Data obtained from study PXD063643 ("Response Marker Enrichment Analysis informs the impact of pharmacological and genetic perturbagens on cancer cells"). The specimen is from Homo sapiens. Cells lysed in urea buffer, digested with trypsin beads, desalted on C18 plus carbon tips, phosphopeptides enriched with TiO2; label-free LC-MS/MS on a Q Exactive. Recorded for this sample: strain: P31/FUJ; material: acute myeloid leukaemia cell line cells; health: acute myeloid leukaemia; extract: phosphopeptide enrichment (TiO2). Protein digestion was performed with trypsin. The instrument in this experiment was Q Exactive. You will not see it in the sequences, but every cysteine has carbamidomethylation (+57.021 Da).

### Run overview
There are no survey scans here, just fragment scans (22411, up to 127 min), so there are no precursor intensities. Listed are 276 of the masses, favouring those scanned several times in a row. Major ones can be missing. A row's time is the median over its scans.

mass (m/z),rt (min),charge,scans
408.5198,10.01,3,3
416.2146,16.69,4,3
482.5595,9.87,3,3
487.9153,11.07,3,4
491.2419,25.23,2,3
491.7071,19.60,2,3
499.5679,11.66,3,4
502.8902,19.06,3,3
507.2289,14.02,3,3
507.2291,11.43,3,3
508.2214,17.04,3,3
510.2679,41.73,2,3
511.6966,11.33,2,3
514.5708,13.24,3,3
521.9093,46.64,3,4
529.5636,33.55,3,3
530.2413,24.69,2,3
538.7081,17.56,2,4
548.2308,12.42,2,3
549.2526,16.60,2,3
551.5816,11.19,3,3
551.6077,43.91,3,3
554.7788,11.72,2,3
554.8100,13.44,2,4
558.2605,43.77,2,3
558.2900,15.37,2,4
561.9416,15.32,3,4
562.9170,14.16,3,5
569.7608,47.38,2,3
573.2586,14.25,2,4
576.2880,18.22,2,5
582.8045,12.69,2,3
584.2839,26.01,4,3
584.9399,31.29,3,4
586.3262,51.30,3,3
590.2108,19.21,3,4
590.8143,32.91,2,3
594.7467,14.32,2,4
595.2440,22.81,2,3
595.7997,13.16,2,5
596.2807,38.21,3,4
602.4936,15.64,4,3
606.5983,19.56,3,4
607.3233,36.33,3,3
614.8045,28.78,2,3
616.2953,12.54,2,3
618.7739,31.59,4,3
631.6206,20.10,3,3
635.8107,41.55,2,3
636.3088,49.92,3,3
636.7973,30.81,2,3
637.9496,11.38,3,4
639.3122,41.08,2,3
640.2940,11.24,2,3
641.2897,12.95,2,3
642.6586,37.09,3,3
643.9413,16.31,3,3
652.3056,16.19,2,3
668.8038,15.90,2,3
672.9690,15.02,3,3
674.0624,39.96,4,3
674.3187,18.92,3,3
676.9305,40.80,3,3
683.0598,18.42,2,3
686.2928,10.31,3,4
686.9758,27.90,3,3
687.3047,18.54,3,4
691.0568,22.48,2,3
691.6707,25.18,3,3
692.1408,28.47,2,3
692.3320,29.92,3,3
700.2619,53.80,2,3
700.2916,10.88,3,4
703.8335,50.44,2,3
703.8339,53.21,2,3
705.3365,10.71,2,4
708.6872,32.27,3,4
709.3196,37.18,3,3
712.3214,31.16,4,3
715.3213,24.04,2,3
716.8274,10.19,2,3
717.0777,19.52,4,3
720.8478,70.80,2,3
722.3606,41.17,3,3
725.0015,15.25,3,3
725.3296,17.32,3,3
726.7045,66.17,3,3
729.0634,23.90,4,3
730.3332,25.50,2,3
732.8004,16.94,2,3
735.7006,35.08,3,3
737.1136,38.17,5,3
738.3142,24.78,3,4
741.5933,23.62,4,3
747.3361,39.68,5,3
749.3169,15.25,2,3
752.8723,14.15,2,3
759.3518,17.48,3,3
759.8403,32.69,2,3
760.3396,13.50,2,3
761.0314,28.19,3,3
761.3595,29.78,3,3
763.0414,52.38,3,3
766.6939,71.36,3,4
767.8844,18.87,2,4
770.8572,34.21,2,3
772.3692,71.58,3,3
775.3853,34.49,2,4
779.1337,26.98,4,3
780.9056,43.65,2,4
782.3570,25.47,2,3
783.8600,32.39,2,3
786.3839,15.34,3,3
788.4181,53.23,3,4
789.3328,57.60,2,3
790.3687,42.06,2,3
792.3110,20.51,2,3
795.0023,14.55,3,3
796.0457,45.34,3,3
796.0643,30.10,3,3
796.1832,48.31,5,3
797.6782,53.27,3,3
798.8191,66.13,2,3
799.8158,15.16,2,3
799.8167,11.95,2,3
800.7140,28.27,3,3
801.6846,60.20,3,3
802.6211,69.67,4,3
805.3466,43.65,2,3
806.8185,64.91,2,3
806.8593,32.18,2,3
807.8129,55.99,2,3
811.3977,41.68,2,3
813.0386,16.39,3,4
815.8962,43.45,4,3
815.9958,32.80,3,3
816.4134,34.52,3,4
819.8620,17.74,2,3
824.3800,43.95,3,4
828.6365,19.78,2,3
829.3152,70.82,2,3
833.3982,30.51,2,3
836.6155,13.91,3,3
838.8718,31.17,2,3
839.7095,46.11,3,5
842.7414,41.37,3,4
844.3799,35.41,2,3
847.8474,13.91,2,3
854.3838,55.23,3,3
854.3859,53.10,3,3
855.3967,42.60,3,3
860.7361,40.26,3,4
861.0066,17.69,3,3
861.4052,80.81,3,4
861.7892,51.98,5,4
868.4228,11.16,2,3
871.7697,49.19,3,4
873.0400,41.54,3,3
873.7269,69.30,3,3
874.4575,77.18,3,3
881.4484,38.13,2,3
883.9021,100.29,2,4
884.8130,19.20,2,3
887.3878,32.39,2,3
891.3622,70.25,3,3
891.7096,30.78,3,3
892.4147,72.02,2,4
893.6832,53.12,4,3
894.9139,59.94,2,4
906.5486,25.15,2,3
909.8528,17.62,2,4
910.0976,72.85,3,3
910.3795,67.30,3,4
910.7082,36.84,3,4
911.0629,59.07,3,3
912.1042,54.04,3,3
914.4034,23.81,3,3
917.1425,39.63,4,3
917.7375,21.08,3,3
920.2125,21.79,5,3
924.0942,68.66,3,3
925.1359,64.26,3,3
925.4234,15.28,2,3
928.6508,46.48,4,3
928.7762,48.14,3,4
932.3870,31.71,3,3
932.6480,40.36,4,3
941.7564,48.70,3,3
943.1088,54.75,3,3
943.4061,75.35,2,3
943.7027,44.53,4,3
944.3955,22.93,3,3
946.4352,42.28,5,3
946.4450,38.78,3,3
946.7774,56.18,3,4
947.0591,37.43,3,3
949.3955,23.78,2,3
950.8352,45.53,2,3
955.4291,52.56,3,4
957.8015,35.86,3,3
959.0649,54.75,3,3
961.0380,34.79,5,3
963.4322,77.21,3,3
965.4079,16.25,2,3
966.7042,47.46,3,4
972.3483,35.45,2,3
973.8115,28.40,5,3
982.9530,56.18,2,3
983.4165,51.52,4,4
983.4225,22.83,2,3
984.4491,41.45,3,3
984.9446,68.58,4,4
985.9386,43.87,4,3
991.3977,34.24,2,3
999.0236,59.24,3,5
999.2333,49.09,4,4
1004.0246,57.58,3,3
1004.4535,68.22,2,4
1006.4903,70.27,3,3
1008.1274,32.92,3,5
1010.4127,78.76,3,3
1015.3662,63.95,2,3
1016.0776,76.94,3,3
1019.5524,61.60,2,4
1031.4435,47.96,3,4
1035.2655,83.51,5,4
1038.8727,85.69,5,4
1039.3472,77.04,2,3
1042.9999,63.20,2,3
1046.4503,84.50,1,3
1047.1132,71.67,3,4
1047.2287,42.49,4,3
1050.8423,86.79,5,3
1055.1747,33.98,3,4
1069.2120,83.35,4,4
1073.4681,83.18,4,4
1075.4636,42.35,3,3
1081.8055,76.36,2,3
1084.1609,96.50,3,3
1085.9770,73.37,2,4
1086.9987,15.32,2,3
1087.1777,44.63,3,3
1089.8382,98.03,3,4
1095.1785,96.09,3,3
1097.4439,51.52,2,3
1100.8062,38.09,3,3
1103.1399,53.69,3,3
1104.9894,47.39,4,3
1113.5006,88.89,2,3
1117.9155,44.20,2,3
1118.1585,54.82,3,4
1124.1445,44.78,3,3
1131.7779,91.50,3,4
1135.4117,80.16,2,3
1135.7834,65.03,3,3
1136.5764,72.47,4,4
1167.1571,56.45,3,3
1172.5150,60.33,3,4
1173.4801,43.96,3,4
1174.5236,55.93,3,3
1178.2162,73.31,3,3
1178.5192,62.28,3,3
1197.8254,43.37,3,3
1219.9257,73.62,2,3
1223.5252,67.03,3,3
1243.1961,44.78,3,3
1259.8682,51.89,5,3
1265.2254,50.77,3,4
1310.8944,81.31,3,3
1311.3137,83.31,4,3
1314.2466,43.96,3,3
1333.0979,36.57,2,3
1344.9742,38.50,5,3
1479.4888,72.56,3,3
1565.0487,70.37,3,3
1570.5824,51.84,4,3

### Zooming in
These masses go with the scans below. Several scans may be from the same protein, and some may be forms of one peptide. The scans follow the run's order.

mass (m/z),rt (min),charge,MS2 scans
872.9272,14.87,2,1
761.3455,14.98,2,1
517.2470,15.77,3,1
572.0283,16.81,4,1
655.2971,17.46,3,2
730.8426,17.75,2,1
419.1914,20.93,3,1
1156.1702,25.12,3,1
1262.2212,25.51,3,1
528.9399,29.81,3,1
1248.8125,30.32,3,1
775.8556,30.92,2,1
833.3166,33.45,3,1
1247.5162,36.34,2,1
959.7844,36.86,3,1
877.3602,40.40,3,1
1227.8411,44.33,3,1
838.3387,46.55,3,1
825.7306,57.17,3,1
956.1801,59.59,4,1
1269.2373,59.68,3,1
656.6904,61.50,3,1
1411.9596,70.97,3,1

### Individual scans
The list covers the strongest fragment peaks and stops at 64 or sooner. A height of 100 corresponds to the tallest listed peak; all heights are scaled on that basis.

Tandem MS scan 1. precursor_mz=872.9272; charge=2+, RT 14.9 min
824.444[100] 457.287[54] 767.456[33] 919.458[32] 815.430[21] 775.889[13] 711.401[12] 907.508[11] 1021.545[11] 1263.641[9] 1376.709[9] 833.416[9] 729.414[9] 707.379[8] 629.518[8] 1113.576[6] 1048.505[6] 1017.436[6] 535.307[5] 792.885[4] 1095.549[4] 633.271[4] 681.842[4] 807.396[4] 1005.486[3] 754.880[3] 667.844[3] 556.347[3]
Sequence: VVNANQNAS(ph)PNVPGKR [90%]
Source protein: MAX gene-associated protein (MGA, Q8IWI9)
Ion assignments: y4 457.287 | y5 556.347 | y13-H3PO4 2+ 667.844 | y7 767.456 | y9-H3PO4 907.508 | y9 1005.486 | y10-H3PO4 1021.545 | y12-H3PO4 1263.641

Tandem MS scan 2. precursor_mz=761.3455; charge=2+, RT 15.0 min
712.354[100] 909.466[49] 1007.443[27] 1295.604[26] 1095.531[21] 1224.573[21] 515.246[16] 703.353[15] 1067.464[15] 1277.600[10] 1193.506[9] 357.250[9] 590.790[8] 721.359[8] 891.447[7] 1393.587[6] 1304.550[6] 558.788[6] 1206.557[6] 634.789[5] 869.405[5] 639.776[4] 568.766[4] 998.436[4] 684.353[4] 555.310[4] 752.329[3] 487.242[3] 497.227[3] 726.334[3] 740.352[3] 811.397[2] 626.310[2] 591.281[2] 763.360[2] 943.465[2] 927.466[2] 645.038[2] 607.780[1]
Sequence: KAEGEPQEES(ph)PLK [99%]
Source protein: Bcl-2-associated transcription factor 1 (BCLAF1, Q9NYF8)
Ion assignments: y3 357.250 | b5 515.246 | y5-H3PO4 555.310 | y6-H3PO4 684.353 | p-H3PO4 2+ 712.354 | b7 740.352 | b8 869.405 | y8-H3PO4 909.466 | b9 998.436 | y8 1007.443 | b10-H3PO4 1067.464 | y10-H3PO4 1095.531 | y10 1193.506 | y11-H3PO4 1224.573 | b12-H3PO4 1277.600 | y12-H3PO4 1295.604 | y11-H2O 1304.550 | y12 1393.587

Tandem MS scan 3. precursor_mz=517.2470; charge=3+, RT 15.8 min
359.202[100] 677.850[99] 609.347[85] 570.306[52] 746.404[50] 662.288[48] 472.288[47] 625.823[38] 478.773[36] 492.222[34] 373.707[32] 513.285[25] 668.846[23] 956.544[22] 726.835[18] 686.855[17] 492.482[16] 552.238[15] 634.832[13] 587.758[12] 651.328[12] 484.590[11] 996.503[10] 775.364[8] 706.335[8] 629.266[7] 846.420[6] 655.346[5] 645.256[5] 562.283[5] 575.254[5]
Sequence: PSQNS(ph)PIHHIPSR [99%]
Source protein: Bcl-2-associated transcription factor 1 (BCLAF1, Q9NYF8)
Ion assignments: y3 359.202 | y6 2+ 373.707 | y4 472.288 | y8 2+ 478.773 | p-H3PO4 3+ 484.590 | y9-H3PO4 2+ 513.285 | y9 2+ 562.283 | y10-H3PO4 2+ 570.306 | b10-NH3 2+ 587.758 | y5 609.347 | y12-H3PO4 2+ 677.850 | y12 2+ 726.835 | y6 746.404 | p 2+ 775.364 | y8 956.544

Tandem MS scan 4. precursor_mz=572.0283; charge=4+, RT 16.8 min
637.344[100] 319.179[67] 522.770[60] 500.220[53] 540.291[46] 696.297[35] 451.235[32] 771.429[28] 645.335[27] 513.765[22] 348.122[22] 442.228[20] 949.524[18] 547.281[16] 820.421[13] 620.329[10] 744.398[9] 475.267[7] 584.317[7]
Sequence: VTEN(deam)GGSPQGIKS(ph)PSKPPGPNR [55%]; alternatively another sequence or form [45%]
Source protein: Ras-responsive element-binding protein 1 (RREB1, Q92766), if the peptide is right
Ion assignments: y6 2+ 319.179 | y9 2+ 475.267 | y5 540.291 | y15 3+ 547.281 | y6 637.344 | y15-H3PO4 2+ 771.429 | y15 2+ 820.421 | y9 949.524

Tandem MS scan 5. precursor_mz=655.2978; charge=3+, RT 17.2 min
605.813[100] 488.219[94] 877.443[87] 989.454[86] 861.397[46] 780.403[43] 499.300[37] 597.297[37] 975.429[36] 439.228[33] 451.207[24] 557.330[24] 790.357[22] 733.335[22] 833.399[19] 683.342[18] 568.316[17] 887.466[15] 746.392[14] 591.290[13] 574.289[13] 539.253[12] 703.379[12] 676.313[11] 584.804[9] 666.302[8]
Sequence: GAGAGHPGAGGAQPPDS(ph)PAGVR [90%]
Source protein: Beta-1-syntrophin (SNTB1, Q13884)
Ion assignments: y9-H3PO4 2+ 439.228 | b6 451.207 | y9 2+ 488.219 | y5 499.300 | y6-H3PO4 568.316 | y6 666.302 | b9 676.313 | y7-H3PO4 683.342 | b10 733.335 | y8-H3PO4 780.403 | b11 790.357 | a12 833.399 | b12 861.397 | y9-H3PO4 877.443 | y9 975.429 | b13 989.454

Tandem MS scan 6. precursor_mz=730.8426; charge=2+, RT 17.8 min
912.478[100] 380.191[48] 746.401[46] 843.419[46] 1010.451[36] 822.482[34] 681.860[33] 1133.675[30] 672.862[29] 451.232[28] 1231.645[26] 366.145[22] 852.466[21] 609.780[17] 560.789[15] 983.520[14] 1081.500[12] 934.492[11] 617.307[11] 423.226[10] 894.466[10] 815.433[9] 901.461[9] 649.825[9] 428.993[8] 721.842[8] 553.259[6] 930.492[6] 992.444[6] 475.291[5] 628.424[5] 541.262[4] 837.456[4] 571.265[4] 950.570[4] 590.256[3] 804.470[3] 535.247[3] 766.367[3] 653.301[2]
Sequence: IEHAPS(ph)PSSGGTLK [90%]
Source protein: Cyclin-dependent kinase 13 (CDK13, Q14004)
Ion assignments: b3 380.191 | b4 451.232 | y5 475.291 | y12-H3PO4 2+ 560.789 | y12 2+ 609.780 | b6-H3PO4 617.307 | p-H3PO4 2+ 681.860 | p-H2O 2+ 721.842 | y8 746.401 | y9-H3PO4 815.433 | y10-H3PO4 912.478 | y11-H3PO4 983.520 | y10-H2O 992.444 | y10 1010.451 | y11 1081.500

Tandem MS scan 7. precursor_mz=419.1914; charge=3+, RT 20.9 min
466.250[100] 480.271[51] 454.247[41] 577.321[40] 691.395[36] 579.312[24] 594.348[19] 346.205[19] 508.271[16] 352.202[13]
Sequence: SYS(ph)FPKPGHR [85%]; alternatively another sequence or form [15%]
Source protein: Tyrosine-protein kinase SYK (SYK, P43405)
Ion assignments: y6 2+ 346.205 | y8-H3PO4 2+ 454.247 | y4 466.250 | y5-NH3 577.321 | y5 594.348 | y6 691.395

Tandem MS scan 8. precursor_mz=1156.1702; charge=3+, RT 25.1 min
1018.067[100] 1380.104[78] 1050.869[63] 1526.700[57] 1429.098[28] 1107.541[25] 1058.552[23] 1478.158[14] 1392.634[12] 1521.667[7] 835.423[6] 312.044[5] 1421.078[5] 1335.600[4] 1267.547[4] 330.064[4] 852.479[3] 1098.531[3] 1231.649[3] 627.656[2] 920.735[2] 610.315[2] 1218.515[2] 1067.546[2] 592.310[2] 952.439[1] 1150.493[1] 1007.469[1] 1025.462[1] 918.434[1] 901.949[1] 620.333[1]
Sequence: TSQPPVPQGEAEEDS(ph)QGKEGPSGSGDSQLSASSR [90%]
Source protein: General transcription factor 3C polypeptide 1 (GTF3C1, Q12789)
Ion assignments: b6-H2O 592.310 | b6 610.315 | y6 620.333 | b8 835.423 | y20-H3PO4 2+ 952.439 | y10 1007.469 | p-NH3 3+ 1150.493 | b26-H3PO4 2+ 1267.547 | y14 1335.600 | y28-H3PO4 2+ 1380.104 | y15 1392.634 | y28 2+ 1429.098 | y30-H3PO4 2+ 1478.158 | y16 1521.667 | y31-H3PO4 2+ 1526.700

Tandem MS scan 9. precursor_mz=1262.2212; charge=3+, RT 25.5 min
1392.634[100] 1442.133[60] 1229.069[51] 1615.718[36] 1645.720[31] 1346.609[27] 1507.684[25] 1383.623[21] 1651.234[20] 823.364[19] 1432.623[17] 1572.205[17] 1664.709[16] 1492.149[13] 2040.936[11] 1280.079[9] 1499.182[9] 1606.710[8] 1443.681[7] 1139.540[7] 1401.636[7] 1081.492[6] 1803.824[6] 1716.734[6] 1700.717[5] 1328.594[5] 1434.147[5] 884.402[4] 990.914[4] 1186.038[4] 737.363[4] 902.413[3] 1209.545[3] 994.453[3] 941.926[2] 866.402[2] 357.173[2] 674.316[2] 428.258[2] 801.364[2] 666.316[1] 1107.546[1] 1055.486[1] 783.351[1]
Sequence: VGVEASEETPQTSSSSARPGT(ph)PSDHQSQEASQFER selected as M+1 [95%]
Source protein: GRB10-interacting GYF protein 2 (GIGYF2, Q6Y7W6)
Ion assignments: y5 666.316 | y6 737.363 | b8-H2O 783.351 | b8 801.364 | y14 2+ 823.364 | y7 866.402 | b9-H2O 884.402 | b9 902.413 | y17 2+ 990.914 | y8 994.453 | y19-H3PO4 2+ 1055.486 | y9 1081.492 | y22-H3PO4 2+ 1186.038 | y10 1209.545 | y24-H3PO4 2+ 1280.079 | y11-H2O 1328.594 | y11 1346.609 | y26-H3PO4 2+ 1392.634 | y26-H2O 2+ 1432.623 | y27 2+ 1492.149 | y28-H3PO4 2+ 1507.684 | y29-H3PO4 2+ 1572.205 | y30-H3PO4 2+ 1615.718 | y14 1645.720 | y31-H3PO4 2+ 1651.234 | y30 2+ 1664.709 | b18 1803.824 | b21-H3PO4 2040.936

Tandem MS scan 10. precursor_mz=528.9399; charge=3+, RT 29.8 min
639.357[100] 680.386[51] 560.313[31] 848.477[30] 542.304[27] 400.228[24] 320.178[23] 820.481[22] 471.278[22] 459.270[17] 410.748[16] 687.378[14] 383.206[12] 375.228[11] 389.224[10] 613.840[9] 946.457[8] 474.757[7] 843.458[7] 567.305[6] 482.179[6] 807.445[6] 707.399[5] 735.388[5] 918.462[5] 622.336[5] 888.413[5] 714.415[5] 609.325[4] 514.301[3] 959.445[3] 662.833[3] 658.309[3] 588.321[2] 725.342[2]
Sequence: LFRPPS(ph)PAPAAPGAR [99%]
Source protein: Threonylcarbamoyl-AMP synthase (YRDC, Q86U90)
Ion assignments: y7 2+ 320.178 | y4-NH3 383.206 | b7-H3PO4 2+ 389.224 | y4 400.228 | y6 542.304 | y13-H3PO4 2+ 613.840 | y7-NH3 622.336 | y7 639.357 | y13 2+ 662.833 | b6-H3PO4 680.386 | y14-H3PO4 2+ 687.378 | y9 807.445 | b8-H3PO4 848.477 | a8 918.462 | b8 946.457

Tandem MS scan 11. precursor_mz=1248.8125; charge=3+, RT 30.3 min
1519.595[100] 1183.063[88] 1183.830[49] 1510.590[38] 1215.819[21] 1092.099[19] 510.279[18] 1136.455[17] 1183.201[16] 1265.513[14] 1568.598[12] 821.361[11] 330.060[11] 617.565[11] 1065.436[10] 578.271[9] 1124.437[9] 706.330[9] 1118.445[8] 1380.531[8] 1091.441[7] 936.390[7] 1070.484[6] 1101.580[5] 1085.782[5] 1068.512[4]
Sequence: FKPHPSNMMSKLS(ph)S(ph)EDEEEDEAEDDQSEASGK selected as M+1 [25%]; alternatively FKPHPSNMMS(ph)KLS(ph)SEDEEEDEAEDDQSEASGK selected as M+1 [25%]; alternatively FKPHPSNMMS(ph)KLSS(ph)EDEEEDEAEDDQSEASGK selected as M+1 [25%]; alternatively FKPHPS(ph)NMMSKLS(ph)SEDEEEDEAEDDQSEASGK selected as M+1 [5%]; alternatively another sequence or form [20%]
Source protein: Neuroguidin (NGDN, Q8NEJ9), if the peptide is right
Ion assignments (top candidate): b4 510.279 | y6 578.271 | y7 706.330 | y8 821.361 | y9 936.390 | y10 1065.436 | b9 1070.484 | y11-H2O 1118.445 | y11 1136.455 | p-H3PO4 3+ 1215.819 | y12 1265.513 | y13 1380.531 | y28-H3PO4 2+ 1568.598

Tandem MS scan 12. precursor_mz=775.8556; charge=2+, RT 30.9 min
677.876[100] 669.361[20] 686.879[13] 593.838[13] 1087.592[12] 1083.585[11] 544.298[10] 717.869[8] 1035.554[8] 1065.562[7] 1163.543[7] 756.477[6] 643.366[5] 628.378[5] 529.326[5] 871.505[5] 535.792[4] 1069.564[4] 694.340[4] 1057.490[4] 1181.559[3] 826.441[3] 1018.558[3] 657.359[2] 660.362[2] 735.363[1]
Sequence: S(ph)VVS(ph)FDKVKEPR [99%]
Source protein: Scaffold attachment factor B1 (SAFB, Q15424)
Ion assignments: y9-H3PO4 2+ 544.298 | y10-H3PO4 2+ 593.838 | y5 628.378 | y11-H3PO4 2+ 643.366 | y6 756.477 | y7 871.505 | y8 1018.558 | y9-H3PO4 1087.592 | b10-H3PO4 1181.559

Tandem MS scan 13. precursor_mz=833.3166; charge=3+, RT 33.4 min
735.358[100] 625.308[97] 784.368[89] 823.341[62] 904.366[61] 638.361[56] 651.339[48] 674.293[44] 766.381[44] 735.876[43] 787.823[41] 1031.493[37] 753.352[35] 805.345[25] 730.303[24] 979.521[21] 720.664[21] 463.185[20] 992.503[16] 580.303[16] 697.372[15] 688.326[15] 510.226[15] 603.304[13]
Sequence: PSYDEYADS(ph)DEDQHDAYLER [90%]
Source protein: FACT complex subunit SSRP1 (SSRP1, Q08945)
Ion assignments: b4 463.185 | y4 580.303 | y5 651.339 | y12-H3PO4 2+ 730.303 | y6 766.381 | y13-H3PO4 2+ 787.823 | y14-H3PO4 2+ 823.341 | y8 1031.493

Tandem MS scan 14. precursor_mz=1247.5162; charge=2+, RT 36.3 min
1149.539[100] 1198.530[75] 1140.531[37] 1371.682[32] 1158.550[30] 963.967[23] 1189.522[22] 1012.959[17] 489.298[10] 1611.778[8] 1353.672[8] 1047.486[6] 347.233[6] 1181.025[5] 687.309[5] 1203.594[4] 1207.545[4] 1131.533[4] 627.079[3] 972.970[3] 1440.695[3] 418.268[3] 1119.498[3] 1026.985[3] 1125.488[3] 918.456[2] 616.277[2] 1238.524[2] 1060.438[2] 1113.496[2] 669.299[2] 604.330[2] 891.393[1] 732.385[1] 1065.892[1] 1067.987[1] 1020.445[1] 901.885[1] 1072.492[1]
Sequence: TGSGS(ph)PFAGNS(ph)PAREGEQDAASLK [85%]; alternatively TGS(ph)GSPFAGNS(ph)PAREGEQDAASLK [10%]
Source protein: Zinc finger CCCH domain-containing protein 4 (ZC3H4, Q9UPT8)
Ion assignments (top candidate): y3 347.233 | y4 418.268 | y5 489.298 | y6 604.330 | b7-H3PO4 616.277 | b8-H3PO4 687.309 | y7 732.385 | y9 918.456 | y19-H3PO4 2+ 963.967 | y19 2+ 1012.959 | y10 1047.486 | b21-NH3 2+ 1065.892 | y22-H3PO4 2+ 1119.498 | b23-H3PO4 2+ 1125.488 | p-H3PO4 2+ 1198.530 | y11 1203.594 | p-H2O 2+ 1238.524 | y13-H2O 1353.672 | y13 1371.682 | y14-H3PO4 1440.695 | y16-H3PO4 1611.778

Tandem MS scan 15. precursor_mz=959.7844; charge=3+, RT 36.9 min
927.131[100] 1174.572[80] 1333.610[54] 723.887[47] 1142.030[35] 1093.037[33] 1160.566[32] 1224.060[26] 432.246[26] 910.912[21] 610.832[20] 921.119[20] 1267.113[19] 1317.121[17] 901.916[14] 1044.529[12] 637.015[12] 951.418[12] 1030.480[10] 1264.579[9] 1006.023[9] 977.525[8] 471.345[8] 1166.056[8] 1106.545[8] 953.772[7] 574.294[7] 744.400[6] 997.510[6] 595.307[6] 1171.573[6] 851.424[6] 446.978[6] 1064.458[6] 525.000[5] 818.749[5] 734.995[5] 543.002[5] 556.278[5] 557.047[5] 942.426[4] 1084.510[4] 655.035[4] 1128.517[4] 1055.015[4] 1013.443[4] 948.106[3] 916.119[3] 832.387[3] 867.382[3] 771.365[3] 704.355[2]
Sequence: (pyro)-QVDLESNPQNRS(ph)PESRPSVVYPSTK [85%]; alternatively another sequence or form [15%]
Source protein: Probable helicase with zinc finger domain (HELZ, P42694)
Ion assignments: y4 432.246 | y5 595.307 | y11 2+ 610.832 | y13 2+ 723.887 | b16-H3PO4 2+ 901.916 | p-H3PO4 3+ 927.131 | p-H2O 3+ 953.772 | y9 977.525 | y18-H3PO4 2+ 1006.023 | y18 2+ 1055.015 | b20-H3PO4 2+ 1093.037 | y20-H3PO4 2+ 1106.545 | b20 2+ 1142.030 | b21-H3PO4 2+ 1174.572 | b11 1264.579 | b24-H3PO4 2+ 1317.121 | b12-H3PO4 1333.610

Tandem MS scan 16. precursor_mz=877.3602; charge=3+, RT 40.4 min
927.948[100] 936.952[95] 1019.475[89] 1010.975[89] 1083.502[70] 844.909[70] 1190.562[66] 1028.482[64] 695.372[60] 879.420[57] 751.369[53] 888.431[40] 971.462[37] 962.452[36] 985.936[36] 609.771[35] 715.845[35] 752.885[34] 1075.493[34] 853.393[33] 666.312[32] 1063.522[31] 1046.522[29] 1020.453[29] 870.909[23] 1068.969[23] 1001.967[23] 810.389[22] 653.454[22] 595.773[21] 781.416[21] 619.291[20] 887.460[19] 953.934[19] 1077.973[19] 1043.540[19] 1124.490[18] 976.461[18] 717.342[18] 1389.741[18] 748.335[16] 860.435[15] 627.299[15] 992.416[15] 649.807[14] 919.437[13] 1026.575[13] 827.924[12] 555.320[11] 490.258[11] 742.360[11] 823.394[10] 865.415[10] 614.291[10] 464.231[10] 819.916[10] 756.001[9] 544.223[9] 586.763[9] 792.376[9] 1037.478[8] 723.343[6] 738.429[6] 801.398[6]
Sequence: SYQNS(ph)PSS(ph)DDGIRPLPEYSTEK [85%]; alternatively another sequence or form [15%]
Source protein: Mediator of RNA polymerase II transcription subunit 1 (MED1, Q15648)
Ion assignments: y4 464.231 | y5 627.299 | y12 2+ 695.372 | y13 2+ 752.885 | y14-H2O 2+ 801.398 | y14 2+ 810.389 | y15-H3PO4 2+ 844.909 | y7 853.393 | y16-H3PO4 2+ 888.431 | y17-H3PO4 2+ 936.952 | y17 2+ 985.936 | y18-H3PO4 2+ 1020.453 | y9-NH3 1046.522 | y9 1063.522 | y12 1389.741

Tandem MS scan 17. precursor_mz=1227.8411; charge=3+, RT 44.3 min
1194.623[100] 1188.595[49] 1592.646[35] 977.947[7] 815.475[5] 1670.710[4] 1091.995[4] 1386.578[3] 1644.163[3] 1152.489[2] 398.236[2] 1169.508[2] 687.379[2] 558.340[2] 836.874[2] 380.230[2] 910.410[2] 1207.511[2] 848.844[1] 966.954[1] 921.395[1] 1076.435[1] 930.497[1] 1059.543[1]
Sequence: NINDDFEMIDCDLEDATKTPDCSS(ph)GPVKEER selected as M+1 [15%]; alternatively NINDDFEMIDCDLEDATKT(ph)PDCSSGPVKEER selected as M+1 [15%]; alternatively NINDDFEMIDCDLEDATKTPDCS(ph)SGPVKEER selected as M+1 [15%]; alternatively S(ph)CYRPRTSILCCPCQTTCSGSLGFRSSSCR [5%]; alternatively another sequence or form [50%]
Source protein: Retinoblastoma-like protein 1 (RBL1, P28749), if the peptide is right
Ion assignments (top candidate): y16 2+ 921.395 | b20 2+ 1169.508 | b10 1207.511

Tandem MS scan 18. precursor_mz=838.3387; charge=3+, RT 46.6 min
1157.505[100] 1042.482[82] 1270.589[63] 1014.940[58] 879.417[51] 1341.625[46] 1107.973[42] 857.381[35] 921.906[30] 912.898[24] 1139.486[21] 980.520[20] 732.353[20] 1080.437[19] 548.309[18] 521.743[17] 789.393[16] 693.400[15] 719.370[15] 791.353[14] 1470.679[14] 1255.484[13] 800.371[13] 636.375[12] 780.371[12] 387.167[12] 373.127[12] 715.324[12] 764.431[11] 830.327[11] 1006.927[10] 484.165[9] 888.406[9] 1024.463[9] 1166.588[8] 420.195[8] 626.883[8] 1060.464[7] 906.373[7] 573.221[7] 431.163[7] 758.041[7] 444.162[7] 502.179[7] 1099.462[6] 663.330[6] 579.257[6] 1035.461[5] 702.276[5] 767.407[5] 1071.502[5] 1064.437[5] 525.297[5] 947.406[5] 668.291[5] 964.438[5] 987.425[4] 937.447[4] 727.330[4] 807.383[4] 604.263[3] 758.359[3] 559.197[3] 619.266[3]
Sequence: AEGEWEDQEALDYFS(ph)DKESGK [98%]
Source protein: Bcl-2-associated transcription factor 1 (BCLAF1, Q9NYF8)
Ion assignments: EDQE internal 502.179 | y9-H3PO4 2+ 521.743 | y5 548.309 | b5 573.221 | y10-H3PO4 2+ 579.257 | y6 663.330 | b6 702.276 | y7-H3PO4 732.353 | y7 830.327 | y15-H3PO4 2+ 857.381 | y8-H3PO4 879.417 | y15 2+ 906.373 | y16-H3PO4 2+ 921.906 | y17-H3PO4 2+ 1014.940 | y9-H3PO4 1042.482 | y19-H3PO4 2+ 1107.973 | y10-H3PO4 1157.505 | y10 1255.484 | y11-H3PO4 1270.589 | y12-H3PO4 1341.625 | y13-H3PO4 1470.679

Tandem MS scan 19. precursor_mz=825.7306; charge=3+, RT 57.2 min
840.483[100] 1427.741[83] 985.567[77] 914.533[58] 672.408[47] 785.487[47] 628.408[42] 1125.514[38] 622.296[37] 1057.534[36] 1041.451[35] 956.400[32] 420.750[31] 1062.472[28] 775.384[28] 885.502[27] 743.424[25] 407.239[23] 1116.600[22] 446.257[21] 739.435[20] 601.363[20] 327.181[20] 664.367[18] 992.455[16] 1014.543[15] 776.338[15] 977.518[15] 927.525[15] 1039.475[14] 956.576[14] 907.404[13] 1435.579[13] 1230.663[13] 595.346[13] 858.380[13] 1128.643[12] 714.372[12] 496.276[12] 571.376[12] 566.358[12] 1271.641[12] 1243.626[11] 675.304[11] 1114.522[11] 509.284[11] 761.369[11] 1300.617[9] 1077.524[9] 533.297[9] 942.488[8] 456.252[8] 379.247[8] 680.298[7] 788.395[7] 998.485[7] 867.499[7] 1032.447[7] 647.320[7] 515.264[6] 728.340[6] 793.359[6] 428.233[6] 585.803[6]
Sequence: VHGLPTTS(ph)PSGMNMAELAQQVVK [45%]; alternatively VHGLPTTSPS(ph)GMNMAELAQQVVK [20%]; alternatively VHGLPTT(ph)SPSGMNMAELAQQVVK [15%]; alternatively VHGLPT(ph)TSPSGMNMAELAQQVVK [10%]
Source protein: Transcription factor EB (TFEB, P19484)
Ion assignments (top candidate): a4 379.247 | b4 407.239 | y5 601.363 | y6 672.408 | b13 2+ 680.298 | y7 785.487 | y8 914.533 | y9 985.567 | b10-H2O 1039.475 | y10 1116.600 | y11 1230.663

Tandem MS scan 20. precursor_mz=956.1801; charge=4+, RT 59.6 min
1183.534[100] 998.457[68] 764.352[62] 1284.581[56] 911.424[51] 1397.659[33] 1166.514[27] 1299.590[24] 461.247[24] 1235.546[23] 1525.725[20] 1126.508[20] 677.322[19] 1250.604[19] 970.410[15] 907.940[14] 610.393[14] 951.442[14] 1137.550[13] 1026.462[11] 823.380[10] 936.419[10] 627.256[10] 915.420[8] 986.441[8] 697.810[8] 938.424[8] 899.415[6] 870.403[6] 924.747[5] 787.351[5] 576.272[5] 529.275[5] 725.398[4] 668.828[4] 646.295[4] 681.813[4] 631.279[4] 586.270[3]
Sequence: STST(ph)PNVHM(ox)VSTTAPM(ox)DSNLIQLTGQSFSTDAAGSR [25%]; alternatively S(ph)TSTPNVHM(ox)VSTTAPM(ox)DSNLIQLTGQSFSTDAAGSR [20%]; alternatively STS(ph)TPNVHM(ox)VSTTAPM(ox)DSNLIQLTGQSFSTDAAGSR [10%]; alternatively STSTPNVHM(ox)VS(ph)TTAPM(ox)DSNLIQLTGQSFSTDAAGSR [10%]; alternatively another sequence or form [35%]
Source protein: Serine/threonine-protein kinase A-Raf (ARAF, P10398), if the peptide is right
Ion assignments (top candidate): y5 461.247 | y6 576.272 | y7 677.322 | y8 764.352 | y9 911.424 | y10 998.457 | y11 1126.508 | y12-NH3 1166.514 | y12 1183.534 | y13 1284.581 | y14 1397.659 | y15 1525.725

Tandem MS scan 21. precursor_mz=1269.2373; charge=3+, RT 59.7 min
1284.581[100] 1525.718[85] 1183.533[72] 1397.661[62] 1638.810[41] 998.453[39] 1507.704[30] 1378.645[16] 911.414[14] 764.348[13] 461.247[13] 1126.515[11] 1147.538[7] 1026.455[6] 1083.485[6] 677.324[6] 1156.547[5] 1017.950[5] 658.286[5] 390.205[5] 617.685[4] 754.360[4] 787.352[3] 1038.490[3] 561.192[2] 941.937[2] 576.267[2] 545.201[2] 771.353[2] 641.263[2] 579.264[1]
Sequence: STSTPNVHM(ox)VSTT(ph)APMDSNLIQLTGQSFSTDAAGSR [15%]; alternatively STSTPNVHMVSTTAPM(ox)DS(ph)NLIQLTGQSFSTDAAGSR [15%]; alternatively STST(ph)PNVHM(ox)VSTTAPMDSNLIQLTGQSFSTDAAGSR [15%]; alternatively S(ph)TSTPNVHM(ox)VSTTAPMDSNLIQLTGQSFSTDAAGSR [10%]; alternatively another sequence or form [45%]
Source protein: Serine/threonine-protein kinase A-Raf (ARAF, P10398), if the peptide is right
Ion assignments (top candidate): y4 390.205 | y5 461.247 | PMDSN internal 545.201 | y6 576.267 | b11 2+ 579.264 | PMDSNL internal 658.286 | y7 677.324 | y15-H2O 2+ 754.360 | y8 764.348 | y9 911.414 | y10 998.453 | y11 1126.515 | y12 1183.533 | y13 1284.581 | y14 1397.661 | y15-H2O 1507.704 | y15 1525.718 | y16 1638.810

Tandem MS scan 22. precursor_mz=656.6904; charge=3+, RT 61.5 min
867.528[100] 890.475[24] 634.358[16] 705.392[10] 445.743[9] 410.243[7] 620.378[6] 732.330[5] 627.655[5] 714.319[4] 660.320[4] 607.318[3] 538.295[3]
Sequence: unknown

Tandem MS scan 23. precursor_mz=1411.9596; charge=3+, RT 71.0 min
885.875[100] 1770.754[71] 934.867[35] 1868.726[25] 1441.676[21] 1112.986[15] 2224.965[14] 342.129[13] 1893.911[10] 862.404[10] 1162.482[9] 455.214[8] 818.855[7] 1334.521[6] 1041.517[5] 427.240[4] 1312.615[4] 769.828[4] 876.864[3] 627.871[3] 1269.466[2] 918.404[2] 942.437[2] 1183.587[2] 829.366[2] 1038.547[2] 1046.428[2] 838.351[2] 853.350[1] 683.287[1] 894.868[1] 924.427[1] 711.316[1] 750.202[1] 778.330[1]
Sequence: LGLGIDEDEVAAEEP(ox)NAAVPDEIPPLEGDEDAS(ph)RMEEVD selected as M+2 [60%]; alternatively LGLGIDEDEVAAEEPNAAVP(ox)DEIPPLEGDEDAS(ph)RMEEVD selected as M+2 [25%]
Source protein: Heat shock protein HSP 90-beta (HSP90AB1, P08238)
Ion assignments (top candidate): PDE internal 342.129 | PDEI internal 455.214 | y6 778.330 | y16-H3PO4 2+ 885.875 | y8-H3PO4 918.404 | b9-H2O 924.427 | y16 2+ 934.867 | b9 942.437 | b10 1041.517 | y20-H3PO4 2+ 1112.986 | y10-H3PO4 1162.482 | b12 1183.587 | b13 1312.615 | y12-H3PO4 1334.521 | b14 1441.676 | y16-H3PO4 1770.754 | y16 1868.726 | y20-H3PO4 2224.965

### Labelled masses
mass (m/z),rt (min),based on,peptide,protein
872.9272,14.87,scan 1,VVNANQNAS(ph)PNVPGKR,MGA
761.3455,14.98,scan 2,KAEGEPQEES(ph)PLK,BCLAF1
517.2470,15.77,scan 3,PSQNS(ph)PIHHIPSR,BCLAF1
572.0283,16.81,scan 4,VTEN(deam)GGSPQGIKS(ph)PSKPPGPNR (uncertain),"RREB1, if the peptide is right"
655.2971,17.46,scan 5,GAGAGHPGAGGAQPPDS(ph)PAGVR,SNTB1
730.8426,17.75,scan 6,IEHAPS(ph)PSSGGTLK,CDK13
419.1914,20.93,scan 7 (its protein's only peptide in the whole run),SYS(ph)FPKPGHR,SYK (rests on one peptide)
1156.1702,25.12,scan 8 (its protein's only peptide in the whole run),TSQPPVPQGEAEEDS(ph)QGKEGPSGSGDSQLSASSR,GTF3C1 (rests on one peptide)
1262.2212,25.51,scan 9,VGVEASEETPQTSSSSARPGT(ph)PSDHQSQEASQFER selected as M+1,GIGYF2
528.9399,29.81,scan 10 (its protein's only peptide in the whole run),LFRPPS(ph)PAPAAPGAR,YRDC (rests on one peptide)
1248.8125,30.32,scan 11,FKPHPSNMMSKLS(ph)S(ph)EDEEEDEAEDDQSEASGK selected as M+1 (only a guess),"NGDN, if the peptide is right"
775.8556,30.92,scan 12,S(ph)VVS(ph)FDKVKEPR,SAFB
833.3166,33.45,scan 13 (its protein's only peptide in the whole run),PSYDEYADS(ph)DEDQHDAYLER,SSRP1 (rests on one peptide)
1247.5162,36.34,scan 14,TGSGS(ph)PFAGNS(ph)PAREGEQDAASLK (site uncertain),ZC3H4
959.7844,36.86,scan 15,(pyro)-QVDLESNPQNRS(ph)PESRPSVVYPSTK,HELZ
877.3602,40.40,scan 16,SYQNS(ph)PSS(ph)DDGIRPLPEYSTEK,MED1
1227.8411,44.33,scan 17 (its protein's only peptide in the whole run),NINDDFEMIDCDLEDATKTPDCSS(ph)GPVKEER selected as M+1 (only a guess),"RBL1, if the peptide is right (rests on one peptide)"
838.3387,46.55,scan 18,AEGEWEDQEALDYFS(ph)DKESGK,BCLAF1
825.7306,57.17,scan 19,VHGLPTTS(ph)PSGMNMAELAQQVVK (site uncertain),TFEB
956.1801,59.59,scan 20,STST(ph)PNVHM(ox)VSTTAPM(ox)DSNLIQLTGQSFSTDAAGSR (only a guess),"ARAF, if the peptide is right"
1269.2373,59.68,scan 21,STSTPNVHM(ox)VSTT(ph)APMDSNLIQLTGQSFSTDAAGSR (only a guess),"ARAF, if the peptide is right"
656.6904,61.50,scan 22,not assigned,-
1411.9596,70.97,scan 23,LGLGIDEDEVAAEEP(ox)NAAVPDEIPPLEGDEDAS(ph)RMEEVD selected as M+2 (site uncertain),HSP90AB1

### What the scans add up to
- Scans 2, 3 and 18: 3 peptides of Bcl-2-associated transcription factor 1 (BCLAF1, Q9NYF8). These scans cover residues 168-180, 286-298 and 371-391 of its 920 residues.